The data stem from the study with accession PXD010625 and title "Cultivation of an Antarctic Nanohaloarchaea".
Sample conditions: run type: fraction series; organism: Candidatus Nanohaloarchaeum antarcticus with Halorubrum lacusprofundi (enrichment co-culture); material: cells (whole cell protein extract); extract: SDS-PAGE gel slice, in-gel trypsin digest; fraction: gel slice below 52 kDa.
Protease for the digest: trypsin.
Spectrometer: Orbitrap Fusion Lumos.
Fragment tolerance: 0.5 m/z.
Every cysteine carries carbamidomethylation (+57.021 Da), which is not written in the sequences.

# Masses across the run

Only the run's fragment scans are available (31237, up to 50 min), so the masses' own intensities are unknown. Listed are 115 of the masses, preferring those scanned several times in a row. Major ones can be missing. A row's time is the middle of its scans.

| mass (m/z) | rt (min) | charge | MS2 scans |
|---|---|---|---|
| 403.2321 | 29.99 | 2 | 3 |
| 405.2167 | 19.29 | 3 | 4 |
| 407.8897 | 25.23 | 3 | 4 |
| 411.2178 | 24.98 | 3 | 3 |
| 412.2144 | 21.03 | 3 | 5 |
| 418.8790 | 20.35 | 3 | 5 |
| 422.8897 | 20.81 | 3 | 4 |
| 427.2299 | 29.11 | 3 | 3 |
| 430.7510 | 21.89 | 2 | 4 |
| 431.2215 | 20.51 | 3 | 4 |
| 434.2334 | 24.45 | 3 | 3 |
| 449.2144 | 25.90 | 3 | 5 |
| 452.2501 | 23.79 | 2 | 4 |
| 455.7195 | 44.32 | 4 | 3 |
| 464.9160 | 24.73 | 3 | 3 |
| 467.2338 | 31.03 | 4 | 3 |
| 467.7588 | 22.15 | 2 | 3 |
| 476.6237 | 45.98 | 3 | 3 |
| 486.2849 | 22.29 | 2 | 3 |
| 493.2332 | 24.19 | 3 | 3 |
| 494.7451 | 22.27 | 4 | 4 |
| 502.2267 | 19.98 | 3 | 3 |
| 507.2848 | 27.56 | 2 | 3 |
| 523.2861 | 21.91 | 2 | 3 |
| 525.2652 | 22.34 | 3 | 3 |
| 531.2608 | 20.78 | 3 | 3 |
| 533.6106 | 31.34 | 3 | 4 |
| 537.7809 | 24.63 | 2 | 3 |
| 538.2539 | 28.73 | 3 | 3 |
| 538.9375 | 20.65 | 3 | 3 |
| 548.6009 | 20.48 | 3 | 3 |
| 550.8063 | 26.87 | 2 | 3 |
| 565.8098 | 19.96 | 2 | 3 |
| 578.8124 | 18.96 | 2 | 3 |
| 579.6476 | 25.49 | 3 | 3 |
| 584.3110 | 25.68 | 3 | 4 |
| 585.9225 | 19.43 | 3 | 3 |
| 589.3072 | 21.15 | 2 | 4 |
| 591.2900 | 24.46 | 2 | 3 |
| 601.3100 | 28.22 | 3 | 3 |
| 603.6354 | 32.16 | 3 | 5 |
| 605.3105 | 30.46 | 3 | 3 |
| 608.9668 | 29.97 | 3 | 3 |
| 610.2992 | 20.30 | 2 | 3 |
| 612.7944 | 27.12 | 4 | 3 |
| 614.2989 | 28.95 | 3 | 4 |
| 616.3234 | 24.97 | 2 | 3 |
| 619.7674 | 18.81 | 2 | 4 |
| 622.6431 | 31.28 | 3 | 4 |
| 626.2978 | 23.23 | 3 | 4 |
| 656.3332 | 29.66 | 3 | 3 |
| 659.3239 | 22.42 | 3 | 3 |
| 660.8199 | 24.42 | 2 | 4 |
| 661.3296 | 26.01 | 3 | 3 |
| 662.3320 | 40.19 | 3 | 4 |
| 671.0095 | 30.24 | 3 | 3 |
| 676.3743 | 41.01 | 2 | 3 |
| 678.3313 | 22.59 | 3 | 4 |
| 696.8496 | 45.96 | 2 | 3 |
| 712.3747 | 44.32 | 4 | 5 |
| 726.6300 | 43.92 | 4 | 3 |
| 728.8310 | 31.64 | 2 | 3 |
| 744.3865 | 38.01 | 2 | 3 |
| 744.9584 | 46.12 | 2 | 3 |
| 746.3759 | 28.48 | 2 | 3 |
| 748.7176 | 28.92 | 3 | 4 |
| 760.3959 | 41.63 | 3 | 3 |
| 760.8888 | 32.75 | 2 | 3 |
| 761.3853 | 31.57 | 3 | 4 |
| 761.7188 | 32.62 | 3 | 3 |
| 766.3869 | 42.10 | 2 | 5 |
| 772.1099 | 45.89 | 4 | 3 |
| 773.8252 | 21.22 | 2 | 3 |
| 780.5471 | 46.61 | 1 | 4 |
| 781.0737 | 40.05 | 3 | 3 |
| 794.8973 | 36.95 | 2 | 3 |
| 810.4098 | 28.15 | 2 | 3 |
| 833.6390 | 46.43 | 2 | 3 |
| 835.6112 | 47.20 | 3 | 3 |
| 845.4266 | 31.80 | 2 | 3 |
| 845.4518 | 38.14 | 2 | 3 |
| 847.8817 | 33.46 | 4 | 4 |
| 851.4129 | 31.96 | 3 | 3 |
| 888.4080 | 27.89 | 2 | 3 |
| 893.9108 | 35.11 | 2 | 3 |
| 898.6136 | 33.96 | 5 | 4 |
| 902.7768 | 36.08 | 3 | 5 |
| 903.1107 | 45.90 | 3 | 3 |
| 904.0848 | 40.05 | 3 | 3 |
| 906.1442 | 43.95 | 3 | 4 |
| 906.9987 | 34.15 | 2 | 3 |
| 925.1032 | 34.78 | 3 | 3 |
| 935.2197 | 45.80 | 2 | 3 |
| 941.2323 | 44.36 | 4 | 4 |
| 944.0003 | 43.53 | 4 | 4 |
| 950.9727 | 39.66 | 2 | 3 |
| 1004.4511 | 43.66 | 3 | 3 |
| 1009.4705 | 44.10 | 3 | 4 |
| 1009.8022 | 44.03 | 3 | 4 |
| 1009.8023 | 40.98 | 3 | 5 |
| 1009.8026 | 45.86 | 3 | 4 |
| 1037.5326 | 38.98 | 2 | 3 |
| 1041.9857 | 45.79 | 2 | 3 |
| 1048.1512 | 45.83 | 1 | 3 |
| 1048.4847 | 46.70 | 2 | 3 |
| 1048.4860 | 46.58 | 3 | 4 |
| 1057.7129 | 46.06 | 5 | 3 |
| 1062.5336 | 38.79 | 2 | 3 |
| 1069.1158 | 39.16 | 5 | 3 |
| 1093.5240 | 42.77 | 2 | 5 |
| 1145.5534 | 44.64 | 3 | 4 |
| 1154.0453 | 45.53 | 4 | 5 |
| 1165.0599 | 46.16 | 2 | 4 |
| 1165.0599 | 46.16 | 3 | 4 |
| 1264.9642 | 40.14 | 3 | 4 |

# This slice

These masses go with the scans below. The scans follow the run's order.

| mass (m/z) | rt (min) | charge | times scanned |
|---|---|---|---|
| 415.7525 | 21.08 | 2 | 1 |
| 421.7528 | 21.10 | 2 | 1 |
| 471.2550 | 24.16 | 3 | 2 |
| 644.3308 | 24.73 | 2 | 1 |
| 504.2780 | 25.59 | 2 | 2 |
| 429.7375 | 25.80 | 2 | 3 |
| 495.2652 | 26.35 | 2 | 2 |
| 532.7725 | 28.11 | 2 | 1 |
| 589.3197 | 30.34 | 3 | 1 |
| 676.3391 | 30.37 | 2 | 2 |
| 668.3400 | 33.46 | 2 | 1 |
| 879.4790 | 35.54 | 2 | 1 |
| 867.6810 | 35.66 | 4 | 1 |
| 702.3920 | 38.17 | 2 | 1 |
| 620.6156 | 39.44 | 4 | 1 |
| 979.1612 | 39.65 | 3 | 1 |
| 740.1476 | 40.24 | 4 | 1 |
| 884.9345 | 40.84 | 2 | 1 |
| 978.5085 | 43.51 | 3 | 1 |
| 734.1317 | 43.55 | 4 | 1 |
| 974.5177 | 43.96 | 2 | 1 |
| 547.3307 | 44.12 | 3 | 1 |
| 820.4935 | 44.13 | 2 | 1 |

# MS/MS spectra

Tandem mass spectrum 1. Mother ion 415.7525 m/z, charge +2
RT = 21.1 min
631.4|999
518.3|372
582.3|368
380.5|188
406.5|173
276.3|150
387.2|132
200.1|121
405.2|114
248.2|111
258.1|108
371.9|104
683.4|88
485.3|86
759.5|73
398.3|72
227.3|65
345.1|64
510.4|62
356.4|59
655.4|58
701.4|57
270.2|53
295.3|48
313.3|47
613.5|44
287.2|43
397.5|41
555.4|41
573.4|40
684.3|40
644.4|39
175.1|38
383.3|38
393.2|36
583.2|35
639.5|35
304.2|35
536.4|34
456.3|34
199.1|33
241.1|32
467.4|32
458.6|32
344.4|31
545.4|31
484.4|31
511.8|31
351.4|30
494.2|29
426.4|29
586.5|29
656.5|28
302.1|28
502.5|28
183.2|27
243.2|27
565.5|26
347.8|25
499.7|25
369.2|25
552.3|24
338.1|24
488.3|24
Peak assignments: 276.3: y2 +EK, 405.2: y3 +E, 518.3: y4 +L, 631.4: y5 +I, 759.5: y6 +K, 380.5: y6^2, 200.1: b2 +AK, 313.3: b3 +I, 426.4: b4 +L, 555.4: b5 +E, 258.1: y2-H2O, 387.2: y3-H2O, 613.5: y5-H2O, 183.2: b2-NH3, 295.3: b3-H2O
Peptide: AKILEEK
P(correct): 0.95

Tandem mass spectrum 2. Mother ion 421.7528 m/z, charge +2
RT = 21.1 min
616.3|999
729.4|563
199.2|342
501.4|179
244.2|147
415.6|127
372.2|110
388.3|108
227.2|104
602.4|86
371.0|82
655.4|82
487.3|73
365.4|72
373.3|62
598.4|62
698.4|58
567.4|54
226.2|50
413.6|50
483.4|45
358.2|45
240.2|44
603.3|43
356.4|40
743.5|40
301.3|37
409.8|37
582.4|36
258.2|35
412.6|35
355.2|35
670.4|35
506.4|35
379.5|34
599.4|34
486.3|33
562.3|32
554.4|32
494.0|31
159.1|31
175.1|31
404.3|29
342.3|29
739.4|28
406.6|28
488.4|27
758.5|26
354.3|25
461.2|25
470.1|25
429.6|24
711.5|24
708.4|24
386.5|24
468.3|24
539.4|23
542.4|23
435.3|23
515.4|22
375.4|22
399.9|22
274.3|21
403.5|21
Peak assignments: 244.2: y2 +PK, 372.2: y3 +K, 501.4: y4 +E, 616.3: y5 +D, 729.4: y6 +L, 227.2: b2 +LL, 226.2: y2-H2O, 354.3: y3-H2O, 355.2: y3-NH3, 483.4: y4-H2O, 598.4: y5-H2O, 711.5: y6-H2O, 582.4: b5-NH3, 199.2: a2
Peptide: LLDEKPK
P(correct): 0.90

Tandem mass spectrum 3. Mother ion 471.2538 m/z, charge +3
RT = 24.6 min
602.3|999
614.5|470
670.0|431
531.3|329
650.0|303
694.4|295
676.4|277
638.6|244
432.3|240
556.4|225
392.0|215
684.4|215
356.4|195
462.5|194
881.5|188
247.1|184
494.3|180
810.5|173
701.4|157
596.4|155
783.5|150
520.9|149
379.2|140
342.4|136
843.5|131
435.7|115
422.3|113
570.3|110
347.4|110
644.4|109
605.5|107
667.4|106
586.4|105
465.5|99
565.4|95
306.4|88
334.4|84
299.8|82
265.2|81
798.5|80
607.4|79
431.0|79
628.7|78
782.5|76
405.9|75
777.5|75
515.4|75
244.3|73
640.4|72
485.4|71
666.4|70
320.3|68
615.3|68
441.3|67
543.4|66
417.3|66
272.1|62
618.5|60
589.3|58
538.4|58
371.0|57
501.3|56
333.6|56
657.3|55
Peak assignments: 531.3: y4, 602.3: y5 +A, 701.4: y6 +V, 798.5: y7 +P, 650.0: y12^2, 356.4: b7^2, 810.5: b8 +V, 405.9: b8^2, 881.5: b9 +A, 596.4: b6-H2O, 347.4: b7-H2O^2, 485.4: a5, 432.3: y3 or b9-H2O^2, 614.5: y11^2 or b6, 465.5: parent-H2O^3
Peptide: LADRGTPVAVCPR
P(correct): 0.99

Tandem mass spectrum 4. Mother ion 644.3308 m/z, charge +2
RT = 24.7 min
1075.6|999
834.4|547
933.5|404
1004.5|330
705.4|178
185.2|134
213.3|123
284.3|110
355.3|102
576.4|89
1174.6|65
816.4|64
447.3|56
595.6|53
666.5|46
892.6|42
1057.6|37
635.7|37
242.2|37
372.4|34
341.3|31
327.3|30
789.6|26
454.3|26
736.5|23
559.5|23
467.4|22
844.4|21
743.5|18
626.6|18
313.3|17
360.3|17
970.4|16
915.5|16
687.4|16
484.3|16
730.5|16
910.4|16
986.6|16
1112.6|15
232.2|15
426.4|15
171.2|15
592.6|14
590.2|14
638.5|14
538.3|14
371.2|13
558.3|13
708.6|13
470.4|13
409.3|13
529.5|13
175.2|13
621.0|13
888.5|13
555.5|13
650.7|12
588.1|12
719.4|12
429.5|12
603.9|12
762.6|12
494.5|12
Peak assignments: 447.3: y4, 576.4: y5 +E, 705.4: y6 +E, 834.4: y7 +E, 933.5: y8 +V, 467.4: y8^2, 1004.5: y9 +A, 1075.6: y10 +A, 1174.6: y11 +V, 213.3: b2 +IV, 284.3: b3 +A, 355.3: b4 +A, 454.3: b5 +V, 816.4: y7-H2O, 1057.6: y10-H2O, 185.2: a2, 327.3: a4
Peptide: IVAAVEEESQGR
P(correct): 0.99

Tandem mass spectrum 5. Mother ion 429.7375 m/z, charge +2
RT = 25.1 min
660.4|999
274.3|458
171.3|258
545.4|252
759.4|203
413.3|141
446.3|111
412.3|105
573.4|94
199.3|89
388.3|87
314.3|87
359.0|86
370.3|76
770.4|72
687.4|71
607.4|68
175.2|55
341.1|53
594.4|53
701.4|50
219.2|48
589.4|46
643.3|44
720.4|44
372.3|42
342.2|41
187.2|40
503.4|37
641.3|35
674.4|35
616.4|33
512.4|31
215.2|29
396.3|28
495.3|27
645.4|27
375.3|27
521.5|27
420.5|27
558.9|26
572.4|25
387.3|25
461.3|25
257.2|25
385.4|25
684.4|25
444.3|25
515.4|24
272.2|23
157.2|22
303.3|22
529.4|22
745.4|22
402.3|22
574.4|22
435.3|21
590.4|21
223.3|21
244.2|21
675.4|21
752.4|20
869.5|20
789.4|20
Peak assignments: 175.2: y1 +R, 274.3: y2 +V, 446.3: y4 +GD, 545.4: y5 +V, 660.4: y6 +D, 759.4: y7 +V, 199.3: b2 +VV, 314.3: b3 +D, 413.3: b4 +V, 684.4: b7 +GDV, 157.2: y1-H2O, 257.2: y2-NH3, 643.3: y6-NH3, 171.3: a2
Peptide: VVDVGDVR
P(correct): 0.99

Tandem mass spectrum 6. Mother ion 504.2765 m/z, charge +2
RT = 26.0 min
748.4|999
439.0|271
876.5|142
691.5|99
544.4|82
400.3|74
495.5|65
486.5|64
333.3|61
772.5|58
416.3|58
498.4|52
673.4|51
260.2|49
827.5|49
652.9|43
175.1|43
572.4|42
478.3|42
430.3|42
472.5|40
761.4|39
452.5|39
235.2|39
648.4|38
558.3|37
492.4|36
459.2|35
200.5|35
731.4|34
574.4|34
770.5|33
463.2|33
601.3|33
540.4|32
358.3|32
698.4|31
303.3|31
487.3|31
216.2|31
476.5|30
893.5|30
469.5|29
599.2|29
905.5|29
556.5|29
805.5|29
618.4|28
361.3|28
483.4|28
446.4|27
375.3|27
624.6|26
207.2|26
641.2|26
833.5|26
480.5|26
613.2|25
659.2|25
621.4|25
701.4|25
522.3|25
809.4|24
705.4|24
Peak assignments: 175.1: y1 +R, 303.3: y2 +Q, 416.3: y3 +L, 544.4: y4 +Q, 691.5: y5 +F, 748.4: y6 +G, 876.5: y7 +K, 439.0: y7^2, 260.2: b2 +MK, 705.4: b6, 833.5: b7 +Q, 731.4: y6-NH3, 574.4: b5-H2O, 805.5: a7
Peptide: MKGFQLQR
P(correct): 0.99

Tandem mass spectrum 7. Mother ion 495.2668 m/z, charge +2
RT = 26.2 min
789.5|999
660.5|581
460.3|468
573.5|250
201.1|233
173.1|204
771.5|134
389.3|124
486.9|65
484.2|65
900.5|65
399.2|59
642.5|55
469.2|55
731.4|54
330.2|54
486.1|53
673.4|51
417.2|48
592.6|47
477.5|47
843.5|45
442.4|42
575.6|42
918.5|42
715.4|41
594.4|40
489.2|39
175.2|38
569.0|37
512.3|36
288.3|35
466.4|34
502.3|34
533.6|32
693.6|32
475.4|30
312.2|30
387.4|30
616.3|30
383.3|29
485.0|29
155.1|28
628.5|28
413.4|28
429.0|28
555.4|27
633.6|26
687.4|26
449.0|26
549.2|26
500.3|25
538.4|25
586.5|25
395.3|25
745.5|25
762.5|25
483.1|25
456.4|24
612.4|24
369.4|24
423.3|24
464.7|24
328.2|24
Peak assignments: 175.2: y1 +R, 288.3: y2 +I, 389.3: y3 +T, 460.3: y4 +A, 573.5: y5 +I, 660.5: y6 +S, 789.5: y7 +E, 918.5: y8 +E, 201.1: b2 +AE, 330.2: b3 +E, 417.2: b4 +S, 442.4: y4-H2O, 555.4: y5-H2O, 642.5: y6-H2O, 771.5: y7-H2O, 900.5: y8-H2O, 312.2: b3-H2O, 399.2: b4-H2O, 512.3: b5-H2O, 173.1: a2
Peptide: AEESIATIR
P(correct): 0.99

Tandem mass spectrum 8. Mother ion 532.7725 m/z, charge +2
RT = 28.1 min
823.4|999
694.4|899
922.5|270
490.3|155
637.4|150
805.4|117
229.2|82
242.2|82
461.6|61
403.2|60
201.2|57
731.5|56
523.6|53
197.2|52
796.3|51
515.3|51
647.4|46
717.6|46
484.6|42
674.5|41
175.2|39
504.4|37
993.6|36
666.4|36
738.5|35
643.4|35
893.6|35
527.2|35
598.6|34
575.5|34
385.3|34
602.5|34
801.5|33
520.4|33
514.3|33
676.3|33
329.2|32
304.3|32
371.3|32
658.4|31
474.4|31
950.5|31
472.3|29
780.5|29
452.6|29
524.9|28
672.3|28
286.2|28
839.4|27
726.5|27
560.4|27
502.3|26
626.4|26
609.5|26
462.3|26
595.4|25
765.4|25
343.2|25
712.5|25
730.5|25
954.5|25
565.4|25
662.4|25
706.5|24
Peak assignments: 175.2: y1 +R, 304.3: y2 +E, 403.2: y3 +V, 490.3: y4 +S, 637.4: y5 +F, 694.4: y6 +G, 823.4: y7 +E, 922.5: y8 +V, 993.6: y9 +A, 242.2: b3 +AAV, 371.3: b4 +E, 575.5: b6 +GF, 662.4: b7 +S, 286.2: y2-H2O, 385.3: y3-H2O, 472.3: y4-H2O, 676.3: y6-H2O, 805.4: y7-H2O, 343.2: a4
Peptide: AAVEGFSVER
P(correct): 0.99

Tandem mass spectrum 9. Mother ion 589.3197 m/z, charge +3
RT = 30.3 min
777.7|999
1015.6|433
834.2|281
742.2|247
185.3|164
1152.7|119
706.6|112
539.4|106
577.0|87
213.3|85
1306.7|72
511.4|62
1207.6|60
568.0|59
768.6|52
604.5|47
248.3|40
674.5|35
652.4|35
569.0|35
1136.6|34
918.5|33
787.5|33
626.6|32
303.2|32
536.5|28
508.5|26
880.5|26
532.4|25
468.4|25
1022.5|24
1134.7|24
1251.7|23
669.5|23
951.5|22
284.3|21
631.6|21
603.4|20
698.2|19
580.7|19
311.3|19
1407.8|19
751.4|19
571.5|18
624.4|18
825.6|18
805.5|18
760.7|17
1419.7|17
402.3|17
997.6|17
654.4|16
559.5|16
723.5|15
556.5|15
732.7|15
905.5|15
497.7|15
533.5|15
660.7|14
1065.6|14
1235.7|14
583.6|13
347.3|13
Peak assignments: 248.3: y2 +TK, 532.4: y5 +NAV, 674.5: y7 +AA, 787.5: y8 +L, 918.5: y9 +M, 1015.6: y10 +P, 508.5: y10^2, 1152.7: y11 +H, 577.0: y11^2, 1251.7: y12 +V, 626.6: y12^2, 706.6: y13^2 +C, 742.2: y14^2 +A, 777.7: y15^2 +A, 834.2: y16^2 +L, 213.3: b2 +VL, 284.3: b3 +A, 1419.7: b14, 1134.7: y11-H2O, 568.0: y11-H2O^2, 768.6: y15-H2O^2, 185.3: a2
Peptide: VLAACVHPMLAANAVTK
P(correct): 0.99

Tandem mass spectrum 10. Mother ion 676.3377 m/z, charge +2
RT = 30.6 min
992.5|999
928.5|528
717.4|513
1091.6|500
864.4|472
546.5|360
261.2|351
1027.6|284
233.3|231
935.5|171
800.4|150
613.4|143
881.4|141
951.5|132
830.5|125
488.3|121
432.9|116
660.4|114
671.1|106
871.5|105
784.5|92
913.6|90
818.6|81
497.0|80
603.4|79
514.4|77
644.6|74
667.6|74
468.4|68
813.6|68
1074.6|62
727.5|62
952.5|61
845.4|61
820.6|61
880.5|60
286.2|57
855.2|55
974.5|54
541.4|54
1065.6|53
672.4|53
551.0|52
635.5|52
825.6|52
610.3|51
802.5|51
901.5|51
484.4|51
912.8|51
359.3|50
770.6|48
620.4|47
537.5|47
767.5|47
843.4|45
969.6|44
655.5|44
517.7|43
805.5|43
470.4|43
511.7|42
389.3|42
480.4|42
Peak assignments: 359.3: y3 +ALR, 603.4: y5 +DE, 660.4: y6 +G, 717.4: y7 +G, 864.4: y8 +M[Oxidation], 432.9: y8^2, 935.5: y9 +A, 992.5: y10 +G, 1091.6: y11 +V, 546.5: y11^2, 261.2: b2 +FL, 635.5: b6, 974.5: y10-H2O, 1074.6: y11-NH3, 233.3: a2, 389.3: a4, 488.3: y4 or b5
Peptide: FLVGAM[Oxidation]GGDEALR
P(correct): 0.99

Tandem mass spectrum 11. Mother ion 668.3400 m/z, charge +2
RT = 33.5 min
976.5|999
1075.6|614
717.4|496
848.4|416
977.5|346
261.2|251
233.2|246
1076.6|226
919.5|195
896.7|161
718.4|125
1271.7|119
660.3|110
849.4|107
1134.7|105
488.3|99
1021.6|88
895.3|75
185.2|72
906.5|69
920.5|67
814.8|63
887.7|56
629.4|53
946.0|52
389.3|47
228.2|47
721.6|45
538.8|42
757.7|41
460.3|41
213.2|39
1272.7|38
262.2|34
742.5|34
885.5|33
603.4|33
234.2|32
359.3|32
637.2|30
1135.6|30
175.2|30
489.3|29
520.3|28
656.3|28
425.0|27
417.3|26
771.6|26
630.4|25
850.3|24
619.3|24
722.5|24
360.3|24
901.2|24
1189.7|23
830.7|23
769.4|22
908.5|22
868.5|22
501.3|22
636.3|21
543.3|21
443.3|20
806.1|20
Compared with scan 10, this peptide measures about 16.00 Da lighter. Shared peaks include scan 10's b2, y3, y5, y6 and y7. Shifted by that mass: that scan's b6 to 619.3, y8 to 848.4, y9 to 919.5, y10 to 976.5, y11 to 1075.6.
Peak assignments: 175.2: y1 +R, 359.3: y3 +AL, 603.4: y5 +DE, 660.3: y6 +G, 717.4: y7 +G, 848.4: y8 +M, 919.5: y9 +A, 976.5: y10 +G, 1075.6: y11 +V, 261.2: b2 +FL, 360.3: b3 +V, 417.3: b4 +G, 619.3: b6 +AM, 233.2: a2, 389.3: a4, 488.3: y4 or b5, 718.4: y7+i, 849.4: y8+i, 920.5: y9+i, 1076.6: y11+i
Peptide: FLVGAMGGDEALR
P(correct): 0.99

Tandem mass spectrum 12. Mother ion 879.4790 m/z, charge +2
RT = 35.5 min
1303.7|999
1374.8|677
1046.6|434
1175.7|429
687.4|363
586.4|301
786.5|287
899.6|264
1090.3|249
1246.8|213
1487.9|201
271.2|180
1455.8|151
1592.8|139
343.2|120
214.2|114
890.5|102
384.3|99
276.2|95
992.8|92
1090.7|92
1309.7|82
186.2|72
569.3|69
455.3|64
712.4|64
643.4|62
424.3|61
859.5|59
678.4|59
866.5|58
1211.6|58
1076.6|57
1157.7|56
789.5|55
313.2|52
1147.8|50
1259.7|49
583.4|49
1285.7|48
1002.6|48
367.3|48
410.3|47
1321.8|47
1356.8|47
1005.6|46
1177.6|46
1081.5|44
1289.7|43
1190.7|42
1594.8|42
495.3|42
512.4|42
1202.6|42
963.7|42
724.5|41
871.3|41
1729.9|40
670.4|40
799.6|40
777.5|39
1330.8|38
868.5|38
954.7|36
Peak assignments: 586.4: y5, 687.4: y6 +T, 786.5: y7 +V, 899.6: y8 +L, 1046.6: y9 +F, 1175.7: y10 +E, 1246.8: y11 +A, 1303.7: y12 +G, 1374.8: y13 +A, 1487.9: y14 +L, 271.2: b3 +AAQ, 384.3: b4 +L, 455.3: b5 +A, 512.4: b6 +G, 583.4: b7 +A, 712.4: b8 +E, 859.5: b9 +F, 569.3: y5-NH3, 670.4: y6-NH3, 1157.7: y10-H2O, 1285.7: y12-H2O, 643.4: y12-H2O^2, 1356.8: y13-H2O, 799.6: y15-H2O^2, 367.3: b4-NH3, 495.3: b6-NH3
Peptide: AAQLAGAEFLVTPTVNR
P(correct): 0.99

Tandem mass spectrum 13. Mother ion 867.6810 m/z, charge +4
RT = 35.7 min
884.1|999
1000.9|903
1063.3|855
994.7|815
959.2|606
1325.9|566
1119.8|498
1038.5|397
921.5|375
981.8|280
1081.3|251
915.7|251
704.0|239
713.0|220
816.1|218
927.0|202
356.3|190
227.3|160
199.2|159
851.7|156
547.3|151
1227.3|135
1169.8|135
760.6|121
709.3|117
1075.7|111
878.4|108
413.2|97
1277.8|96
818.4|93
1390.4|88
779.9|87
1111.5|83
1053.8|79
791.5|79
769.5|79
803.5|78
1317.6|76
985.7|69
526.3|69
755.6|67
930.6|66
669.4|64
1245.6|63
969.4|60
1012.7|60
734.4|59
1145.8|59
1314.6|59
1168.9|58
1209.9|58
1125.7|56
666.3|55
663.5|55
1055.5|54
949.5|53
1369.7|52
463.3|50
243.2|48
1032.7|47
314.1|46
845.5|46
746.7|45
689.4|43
Peak assignments: 547.3: y5, 791.5: y7 +ED, 666.3: y12^2, 816.1: y15^2 +PMA, 851.7: y16^2 +A, 959.2: y19^2 +SGA, 994.7: y20^2 +A, 1063.3: y21^2 +H, 709.3: y21^3, 1119.8: y22^2 +L, 779.9: y23^3 +V, 1325.9: y26^2 +PTD, 1390.4: y27^2 +E, 981.8: y28^3 +Y, 1000.9: y29^3 +G, 1038.5: y30^3 +L, 1081.3: y31^3 +E, 227.3: b2 +LL, 356.3: b3 +E, 526.3: b5 +LG, 689.4: b6 +Y, 884.1: b17^2, 1314.6: y12-NH3, 985.7: y20-H2O^2, 199.2: a2, 818.4: b7 or y24^3, 915.7: y18^2 or b8
Peptide: LLELGYEPTDVLHASGAAPMAPATRDEDLAMGR
P(correct): 0.95

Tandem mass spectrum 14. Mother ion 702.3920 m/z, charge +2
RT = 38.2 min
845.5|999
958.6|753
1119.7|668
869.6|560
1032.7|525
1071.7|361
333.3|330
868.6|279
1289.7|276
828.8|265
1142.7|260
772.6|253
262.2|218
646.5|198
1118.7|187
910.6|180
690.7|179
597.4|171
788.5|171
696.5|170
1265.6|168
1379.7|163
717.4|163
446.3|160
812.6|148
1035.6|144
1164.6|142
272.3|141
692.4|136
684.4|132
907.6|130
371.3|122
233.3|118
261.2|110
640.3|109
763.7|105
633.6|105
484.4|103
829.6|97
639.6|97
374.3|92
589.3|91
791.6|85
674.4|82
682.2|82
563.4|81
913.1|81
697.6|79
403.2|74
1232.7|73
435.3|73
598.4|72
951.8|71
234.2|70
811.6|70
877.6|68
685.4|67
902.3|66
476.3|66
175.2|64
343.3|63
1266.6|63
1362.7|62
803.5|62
Peak assignments: 175.2: y1 +R, 272.3: y2 +P, 343.3: y3 +A, 589.3: y5 +FV, 646.5: y6 +G, 717.4: y7 +A, 788.5: y8 +A, 845.5: y9 +G, 958.6: y10 +I, 1071.7: y11 +L, 1142.7: y12 +A, 1289.7: y13 +F, 262.2: b2 +NF, 333.3: b3 +A, 446.3: b4 +L
Peptide: NFALIGAAGFVAPR
P(correct): 0.99

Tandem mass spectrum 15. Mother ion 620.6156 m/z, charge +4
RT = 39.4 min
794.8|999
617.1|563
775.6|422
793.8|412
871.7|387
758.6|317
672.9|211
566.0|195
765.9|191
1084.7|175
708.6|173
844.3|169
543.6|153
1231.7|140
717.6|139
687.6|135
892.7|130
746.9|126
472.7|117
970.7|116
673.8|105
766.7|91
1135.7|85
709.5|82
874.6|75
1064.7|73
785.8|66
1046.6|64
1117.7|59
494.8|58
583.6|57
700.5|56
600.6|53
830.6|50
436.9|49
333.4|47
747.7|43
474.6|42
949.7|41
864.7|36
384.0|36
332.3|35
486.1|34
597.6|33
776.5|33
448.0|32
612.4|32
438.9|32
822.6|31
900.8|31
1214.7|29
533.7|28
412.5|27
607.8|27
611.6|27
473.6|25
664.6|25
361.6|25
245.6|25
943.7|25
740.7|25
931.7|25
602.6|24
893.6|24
Peak assignments: 600.6: y5, 687.6: y6 +S, 758.6: y7 +A, 871.7: y8 +I, 970.7: y9 +V, 1084.7: y10 +N, 1231.7: y11 +F, 672.9: y12^2 +L, 708.6: y13^2 +A, 765.9: y14^2 +D, 794.8: y15^2 +G, 844.3: y16^2 +V, 900.8: y17^2 +L, 793.8: b7, 892.7: b8 +V, 949.7: b9 +G, 1064.7: b10 +D, 1135.7: b11 +A, 775.6: b7-H2O, 874.6: b8-H2O, 1046.6: b10-H2O, 472.7: y13^3 or y4, 893.6: b8+i
Peptide: ELIRAPLVGDALFNVIASKPSIR
P(correct): 0.99

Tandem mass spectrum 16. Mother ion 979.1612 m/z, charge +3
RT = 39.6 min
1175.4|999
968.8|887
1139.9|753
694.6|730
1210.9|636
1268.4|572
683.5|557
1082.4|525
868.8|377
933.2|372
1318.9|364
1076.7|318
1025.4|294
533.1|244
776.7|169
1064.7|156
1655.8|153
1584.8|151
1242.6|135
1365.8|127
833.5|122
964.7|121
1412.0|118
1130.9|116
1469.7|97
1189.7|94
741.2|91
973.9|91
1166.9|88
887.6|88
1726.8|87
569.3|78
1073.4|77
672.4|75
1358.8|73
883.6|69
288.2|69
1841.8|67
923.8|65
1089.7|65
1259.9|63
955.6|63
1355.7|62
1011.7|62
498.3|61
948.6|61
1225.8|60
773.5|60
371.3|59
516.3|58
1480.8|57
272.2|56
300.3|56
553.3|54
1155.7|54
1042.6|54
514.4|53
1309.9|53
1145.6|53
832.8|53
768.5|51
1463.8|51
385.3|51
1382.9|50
Peak assignments: 371.3: y3 +VPR, 694.6: y6 +PLL, 1064.7: y9 +VRD, 533.1: y9^2, 1365.8: y12 +GED, 683.5: y12^2, 1480.8: y13 +D, 741.2: y13^2, 776.7: y14^2 +A, 868.8: y16^2 +AL, 933.2: y17^2 +E, 968.8: y18^2 +A, 1025.4: y19^2 +L, 1082.4: y20^2 +N, 1139.9: y21^2 +D, 1175.4: y22^2 +A, 1210.9: y23^2 +A, 1268.4: y24^2 +D, 1318.9: y25^2 +T, 1412.0: y27^2 +GE, 300.3: b3 +LGE, 516.3: b5 +TD, 773.5: b8 +AAD, 887.6: b9 +N, 948.6: y8-NH3, 1463.8: y13-NH3, 1130.9: y21-H2O^2, 1309.9: y25-H2O^2, 498.3: b5-H2O, 569.3: b6-H2O
Peptide: LGETDAADNLAEALADGEDVRDPLLVPR
P(correct): 0.99

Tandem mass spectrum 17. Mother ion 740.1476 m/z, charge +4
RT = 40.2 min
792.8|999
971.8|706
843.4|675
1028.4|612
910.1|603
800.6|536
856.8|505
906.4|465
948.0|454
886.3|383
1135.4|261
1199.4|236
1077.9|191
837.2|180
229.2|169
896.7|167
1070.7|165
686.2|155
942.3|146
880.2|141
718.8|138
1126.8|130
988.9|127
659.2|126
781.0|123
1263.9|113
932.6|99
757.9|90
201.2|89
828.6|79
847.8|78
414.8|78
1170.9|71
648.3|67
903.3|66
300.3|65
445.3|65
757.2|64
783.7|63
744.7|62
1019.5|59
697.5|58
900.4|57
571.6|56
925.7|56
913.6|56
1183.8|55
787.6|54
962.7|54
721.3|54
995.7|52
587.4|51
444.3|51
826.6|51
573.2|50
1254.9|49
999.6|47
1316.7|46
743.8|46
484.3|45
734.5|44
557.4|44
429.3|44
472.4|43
Peak assignments: 444.3: y3 +LRR, 828.6: y7, 414.8: y7^2, 472.4: y8^2 +D, 1316.7: y11 +PYL, 659.2: y11^2, 743.8: y13^2 +GL, 792.8: y14^2 +P, 856.8: y15^2 +K, 906.4: y16^2 +V, 971.8: y17^2 +M, 1028.4: y18^2 +L, 1077.9: y19^2 +V, 718.8: y19^3, 1135.4: y20^2 +D, 1170.9: y21^2 +A, 781.0: y21^3, 1199.4: y22^2 +G, 1263.9: y23^2 +E, 948.0: y26^3 +DAE, 229.2: b2 +ID, 300.3: b3 +A, 429.3: b4 +E, 900.4: b9, 697.5: y6-H2O, 962.7: y17-H2O^2, 201.2: a2, 686.2: b7 or b13^2, 880.2: y24-H2O^3 or y24-NH3^3
Peptide: IDAEEGADVLMVKPGLPYLDIVGDLRR at M+3
P(correct): 0.99

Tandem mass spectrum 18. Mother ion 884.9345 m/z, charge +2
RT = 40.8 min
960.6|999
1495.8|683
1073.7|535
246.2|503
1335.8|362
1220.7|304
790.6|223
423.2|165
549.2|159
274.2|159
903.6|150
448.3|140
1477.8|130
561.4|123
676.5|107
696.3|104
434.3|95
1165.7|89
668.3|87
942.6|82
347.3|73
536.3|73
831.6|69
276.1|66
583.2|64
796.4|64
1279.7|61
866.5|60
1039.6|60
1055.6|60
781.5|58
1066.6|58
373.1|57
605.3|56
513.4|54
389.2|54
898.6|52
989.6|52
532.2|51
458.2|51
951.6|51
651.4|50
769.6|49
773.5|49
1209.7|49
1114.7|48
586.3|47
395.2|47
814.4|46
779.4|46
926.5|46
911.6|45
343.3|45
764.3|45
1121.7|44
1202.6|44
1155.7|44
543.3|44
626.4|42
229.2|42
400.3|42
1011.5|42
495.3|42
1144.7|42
Peak assignments: 347.3: y3 +SLK, 448.3: y4 +T, 561.4: y5 +L, 676.5: y6 +D, 790.6: y7 +N, 903.6: y8 +L, 960.6: y9 +G, 1073.7: y10 +L, 1220.7: y11 +F, 1335.8: y12 +D, 1495.8: y13 +C, 274.2: b2 +CI, 434.3: b3 +C, 549.2: b4 +D, 696.3: b5 +F, 866.5: b7 +LG, 543.3: y5-H2O, 773.5: y7-NH3, 942.6: y9-H2O, 1055.6: y10-H2O, 1477.8: y13-H2O, 532.2: b4-NH3, 246.2: a2, 668.3: a5, 781.5: a6, 951.6: a8
Peptide: CICDFLGLNDLTSLK
P(correct): 0.99

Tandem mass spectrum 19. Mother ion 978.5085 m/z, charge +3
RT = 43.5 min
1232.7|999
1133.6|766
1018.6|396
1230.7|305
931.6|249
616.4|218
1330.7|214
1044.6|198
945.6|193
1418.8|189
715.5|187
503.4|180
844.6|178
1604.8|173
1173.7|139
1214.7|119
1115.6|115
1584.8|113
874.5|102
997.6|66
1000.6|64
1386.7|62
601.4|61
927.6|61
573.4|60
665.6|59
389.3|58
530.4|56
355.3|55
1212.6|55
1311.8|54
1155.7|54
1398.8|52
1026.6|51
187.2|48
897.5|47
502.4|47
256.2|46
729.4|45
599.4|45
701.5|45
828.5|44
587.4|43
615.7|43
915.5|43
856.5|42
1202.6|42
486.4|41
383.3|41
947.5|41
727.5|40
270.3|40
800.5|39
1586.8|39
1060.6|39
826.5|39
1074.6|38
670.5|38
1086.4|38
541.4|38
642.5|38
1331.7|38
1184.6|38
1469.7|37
Peak assignments: 389.3: y3 +TLR, 503.4: y4 +N, 616.4: y5 +I, 715.5: y6 +V, 844.6: y7 +E, 931.6: y8 +S, 1018.6: y9 +S, 1133.6: y10 +D, 1232.7: y11 +V, 1418.8: y13 +SV, 1604.8: y15 +GE, 383.3: b4, 530.4: b5 +F, 601.4: b6 +A, 874.5: b9 +SGE, 1044.6: b11 +AV, 1173.7: b12 +E, 1230.7: b13 +G, 665.6: b14^2 +V, 1386.7: b15 +G, 486.4: y4-NH3, 599.4: y5-NH3, 826.5: y7-H2O, 1000.6: y9-H2O, 1115.6: y10-H2O, 1214.7: y11-H2O, 670.5: b7-H2O, 727.5: b8-H2O, 856.5: b9-H2O, 927.6: b10-H2O, 1026.6: b11-H2O, 1155.7: b12-H2O, 1212.6: b13-H2O, 1311.8: b14-H2O, 1584.8: b17-H2O, 355.3: a4, 502.4: a5, 945.6: b10 or y18^2
Peptide: VGLLFASGEAVEGVGESVVDSSEVINTLR
P(correct): 0.99

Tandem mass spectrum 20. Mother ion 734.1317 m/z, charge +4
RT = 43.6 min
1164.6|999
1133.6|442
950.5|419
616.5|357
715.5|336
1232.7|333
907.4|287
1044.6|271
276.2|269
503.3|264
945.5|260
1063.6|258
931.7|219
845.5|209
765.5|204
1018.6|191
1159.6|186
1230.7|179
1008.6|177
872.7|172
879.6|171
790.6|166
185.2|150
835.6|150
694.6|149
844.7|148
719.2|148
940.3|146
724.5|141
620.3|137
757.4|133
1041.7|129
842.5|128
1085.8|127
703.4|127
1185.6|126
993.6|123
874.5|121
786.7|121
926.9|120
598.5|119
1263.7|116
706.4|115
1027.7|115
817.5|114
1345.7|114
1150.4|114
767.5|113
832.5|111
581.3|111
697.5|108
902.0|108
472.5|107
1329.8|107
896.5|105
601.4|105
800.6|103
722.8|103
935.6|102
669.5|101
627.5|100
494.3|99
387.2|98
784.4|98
The same neutral mass as scan 19, in a different charge state and at about the same time. Recurring here: that scan's y4, y5, y6, y7, y8, y9, y10 and y11.
Peak assignments: 503.3: y4, 616.5: y5 +I, 715.5: y6 +V, 844.7: y7 +E, 931.7: y8 +S, 1018.6: y9 +S, 1133.6: y10 +D, 1232.7: y11 +V, 601.4: b6, 874.5: b9 +SGE, 1044.6: b11 +AV, 1230.7: b13 +EG, 1329.8: b14 +V, 1159.6: b24^2, 697.5: y6-H2O, 765.5: y14-H2O^2, 842.5: b18-H2O^2, 945.5: b10 or y18^2
Peptide: VGLLFASGEAVEGVGESVVDSSEVINTLR
P(correct): 0.99

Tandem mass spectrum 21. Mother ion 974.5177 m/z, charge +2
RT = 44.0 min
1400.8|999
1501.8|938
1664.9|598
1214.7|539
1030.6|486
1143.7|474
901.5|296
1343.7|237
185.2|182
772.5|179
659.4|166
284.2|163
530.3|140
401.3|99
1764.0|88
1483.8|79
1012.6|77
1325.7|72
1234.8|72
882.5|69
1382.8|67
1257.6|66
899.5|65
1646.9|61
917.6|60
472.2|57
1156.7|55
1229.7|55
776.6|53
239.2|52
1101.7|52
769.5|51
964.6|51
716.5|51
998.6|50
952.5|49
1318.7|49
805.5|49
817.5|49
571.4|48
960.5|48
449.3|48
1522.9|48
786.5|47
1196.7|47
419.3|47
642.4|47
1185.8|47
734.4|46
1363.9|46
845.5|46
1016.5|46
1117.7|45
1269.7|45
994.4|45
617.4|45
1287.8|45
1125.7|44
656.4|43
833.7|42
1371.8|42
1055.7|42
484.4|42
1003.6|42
Peak assignments: 401.3: y3 +RLL, 659.4: y5 +EQ[Deamidated], 772.5: y6 +L, 901.5: y7 +E, 1030.6: y8 +E, 1143.7: y9 +L, 1214.7: y10 +A, 1343.7: y11 +E, 1400.8: y12 +G, 1501.8: y13 +T, 1664.9: y14 +Y, 1764.0: y15 +V, 882.5: y15^2, 185.2: b2 +LA, 284.2: b3 +V, 734.4: b7, 805.5: b8 +A, 642.4: y5-NH3, 1012.6: y8-H2O, 1125.7: y9-H2O, 1196.7: y10-H2O, 1325.7: y11-H2O, 1382.8: y12-H2O, 1483.8: y13-H2O, 1646.9: y14-H2O, 716.5: b7-H2O, 419.3: a4, 530.3: y4 or b5-H2O
Peptide: LAVYTGEALEELEQ[Deamidated]RLL
P(correct): 0.98

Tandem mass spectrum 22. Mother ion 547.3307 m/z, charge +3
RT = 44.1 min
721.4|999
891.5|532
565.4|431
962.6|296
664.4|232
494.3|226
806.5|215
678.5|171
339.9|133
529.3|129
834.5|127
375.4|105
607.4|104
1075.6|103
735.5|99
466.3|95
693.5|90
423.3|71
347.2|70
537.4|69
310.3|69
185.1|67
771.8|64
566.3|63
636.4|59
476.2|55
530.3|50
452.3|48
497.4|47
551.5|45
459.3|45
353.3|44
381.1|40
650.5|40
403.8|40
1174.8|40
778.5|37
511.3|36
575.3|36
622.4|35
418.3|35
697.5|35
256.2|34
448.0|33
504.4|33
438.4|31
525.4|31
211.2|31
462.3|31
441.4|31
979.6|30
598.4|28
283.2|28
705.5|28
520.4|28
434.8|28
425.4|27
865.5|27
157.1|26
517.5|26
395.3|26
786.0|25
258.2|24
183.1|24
Peak assignments: 347.2: y3 +AEK, 494.3: y4 +F, 607.4: y5 +I, 664.4: y6 +G, 721.4: y7 +G, 834.5: y8 +L, 891.5: y9 +G, 962.6: y10 +A, 1075.6: y11 +L, 1174.8: y12 +V, 185.1: b2 +LA, 256.2: b3 +A, 353.3: b4 +P, 466.3: b5 +I, 565.4: b6 +V, 678.5: b7 +L, 339.9: b7^2, 375.4: b8^2 +A, 806.5: b9 +G, 403.8: b9^2, 517.5: b12^2 +LGG, 258.2: y2-H2O, 476.2: y4-H2O, 529.3: y11-H2O^2, 157.1: a2, 537.4: a6, 566.3: b6+i
Peptide: LAAPIVLAGLGGIFAEK
P(correct): 0.99

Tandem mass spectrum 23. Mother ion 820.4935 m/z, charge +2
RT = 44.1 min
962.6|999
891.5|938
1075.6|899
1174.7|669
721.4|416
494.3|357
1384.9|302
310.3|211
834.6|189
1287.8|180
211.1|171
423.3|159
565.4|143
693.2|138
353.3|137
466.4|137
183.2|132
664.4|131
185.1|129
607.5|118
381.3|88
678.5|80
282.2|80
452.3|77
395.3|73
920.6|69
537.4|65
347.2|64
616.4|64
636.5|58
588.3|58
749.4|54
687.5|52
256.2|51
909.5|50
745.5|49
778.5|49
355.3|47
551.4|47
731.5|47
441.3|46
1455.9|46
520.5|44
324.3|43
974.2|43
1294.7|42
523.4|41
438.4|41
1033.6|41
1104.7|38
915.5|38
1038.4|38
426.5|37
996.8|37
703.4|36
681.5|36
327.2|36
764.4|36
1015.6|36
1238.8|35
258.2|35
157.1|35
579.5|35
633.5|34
Same neutral mass as scan 22, at another charge and at about the same time. Shared peaks include scan 22's y5, y6, y7, y8, y9, y10, y11 and y12.
Peak assignments: 347.2: y3 +AEK, 494.3: y4 +F, 607.5: y5 +I, 664.4: y6 +G, 721.4: y7 +G, 834.6: y8 +L, 891.5: y9 +G, 962.6: y10 +A, 1075.6: y11 +L, 1174.7: y12 +V, 1287.8: y13 +I, 1384.9: y14 +P, 693.2: y14^2, 1455.9: y15 +A, 185.1: b2 +LA, 256.2: b3 +A, 353.3: b4 +P, 466.4: b5 +I, 565.4: b6 +V, 678.5: b7 +L, 749.4: b8 +A, 1033.6: b12, 258.2: y2-H2O, 703.4: y7-H2O, 731.5: b8-H2O, 1015.6: b12-H2O, 438.4: a5, 537.4: a6, 778.5: a9
Peptide: LAAPIVLAGLGGIFAEK
P(correct): 0.99

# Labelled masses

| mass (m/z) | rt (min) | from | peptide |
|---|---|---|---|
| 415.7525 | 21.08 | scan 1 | AKILEEK |
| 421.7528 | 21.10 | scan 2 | LLDEKPK |
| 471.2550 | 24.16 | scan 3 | LADRGTPVAVCPR |
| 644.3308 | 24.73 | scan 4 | IVAAVEEESQGR |
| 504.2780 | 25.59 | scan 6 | MKGFQLQR |
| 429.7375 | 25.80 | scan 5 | VVDVGDVR |
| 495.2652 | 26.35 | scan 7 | AEESIATIR |
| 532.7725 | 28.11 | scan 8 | AAVEGFSVER |
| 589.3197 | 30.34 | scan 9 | VLAACVHPMLAANAVTK |
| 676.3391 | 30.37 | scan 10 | FLVGAM[Oxidation]GGDEALR |
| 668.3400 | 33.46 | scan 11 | FLVGAMGGDEALR |
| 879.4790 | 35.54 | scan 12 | AAQLAGAEFLVTPTVNR |
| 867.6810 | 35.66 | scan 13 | LLELGYEPTDVLHASGAAPMAPATRDEDLAMGR |
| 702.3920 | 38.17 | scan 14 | NFALIGAAGFVAPR |
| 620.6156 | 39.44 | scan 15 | ELIRAPLVGDALFNVIASKPSIR |
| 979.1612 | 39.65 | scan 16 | LGETDAADNLAEALADGEDVRDPLLVPR |
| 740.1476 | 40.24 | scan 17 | IDAEEGADVLMVKPGLPYLDIVGDLRR at M+3 |
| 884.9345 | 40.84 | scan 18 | CICDFLGLNDLTSLK |
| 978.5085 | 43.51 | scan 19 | VGLLFASGEAVEGVGESVVDSSEVINTLR |
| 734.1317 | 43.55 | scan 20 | VGLLFASGEAVEGVGESVVDSSEVINTLR |
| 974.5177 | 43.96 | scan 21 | LAVYTGEALEELEQ[Deamidated]RLL |
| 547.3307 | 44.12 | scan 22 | LAAPIVLAGLGGIFAEK |
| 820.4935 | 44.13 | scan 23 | LAAPIVLAGLGGIFAEK |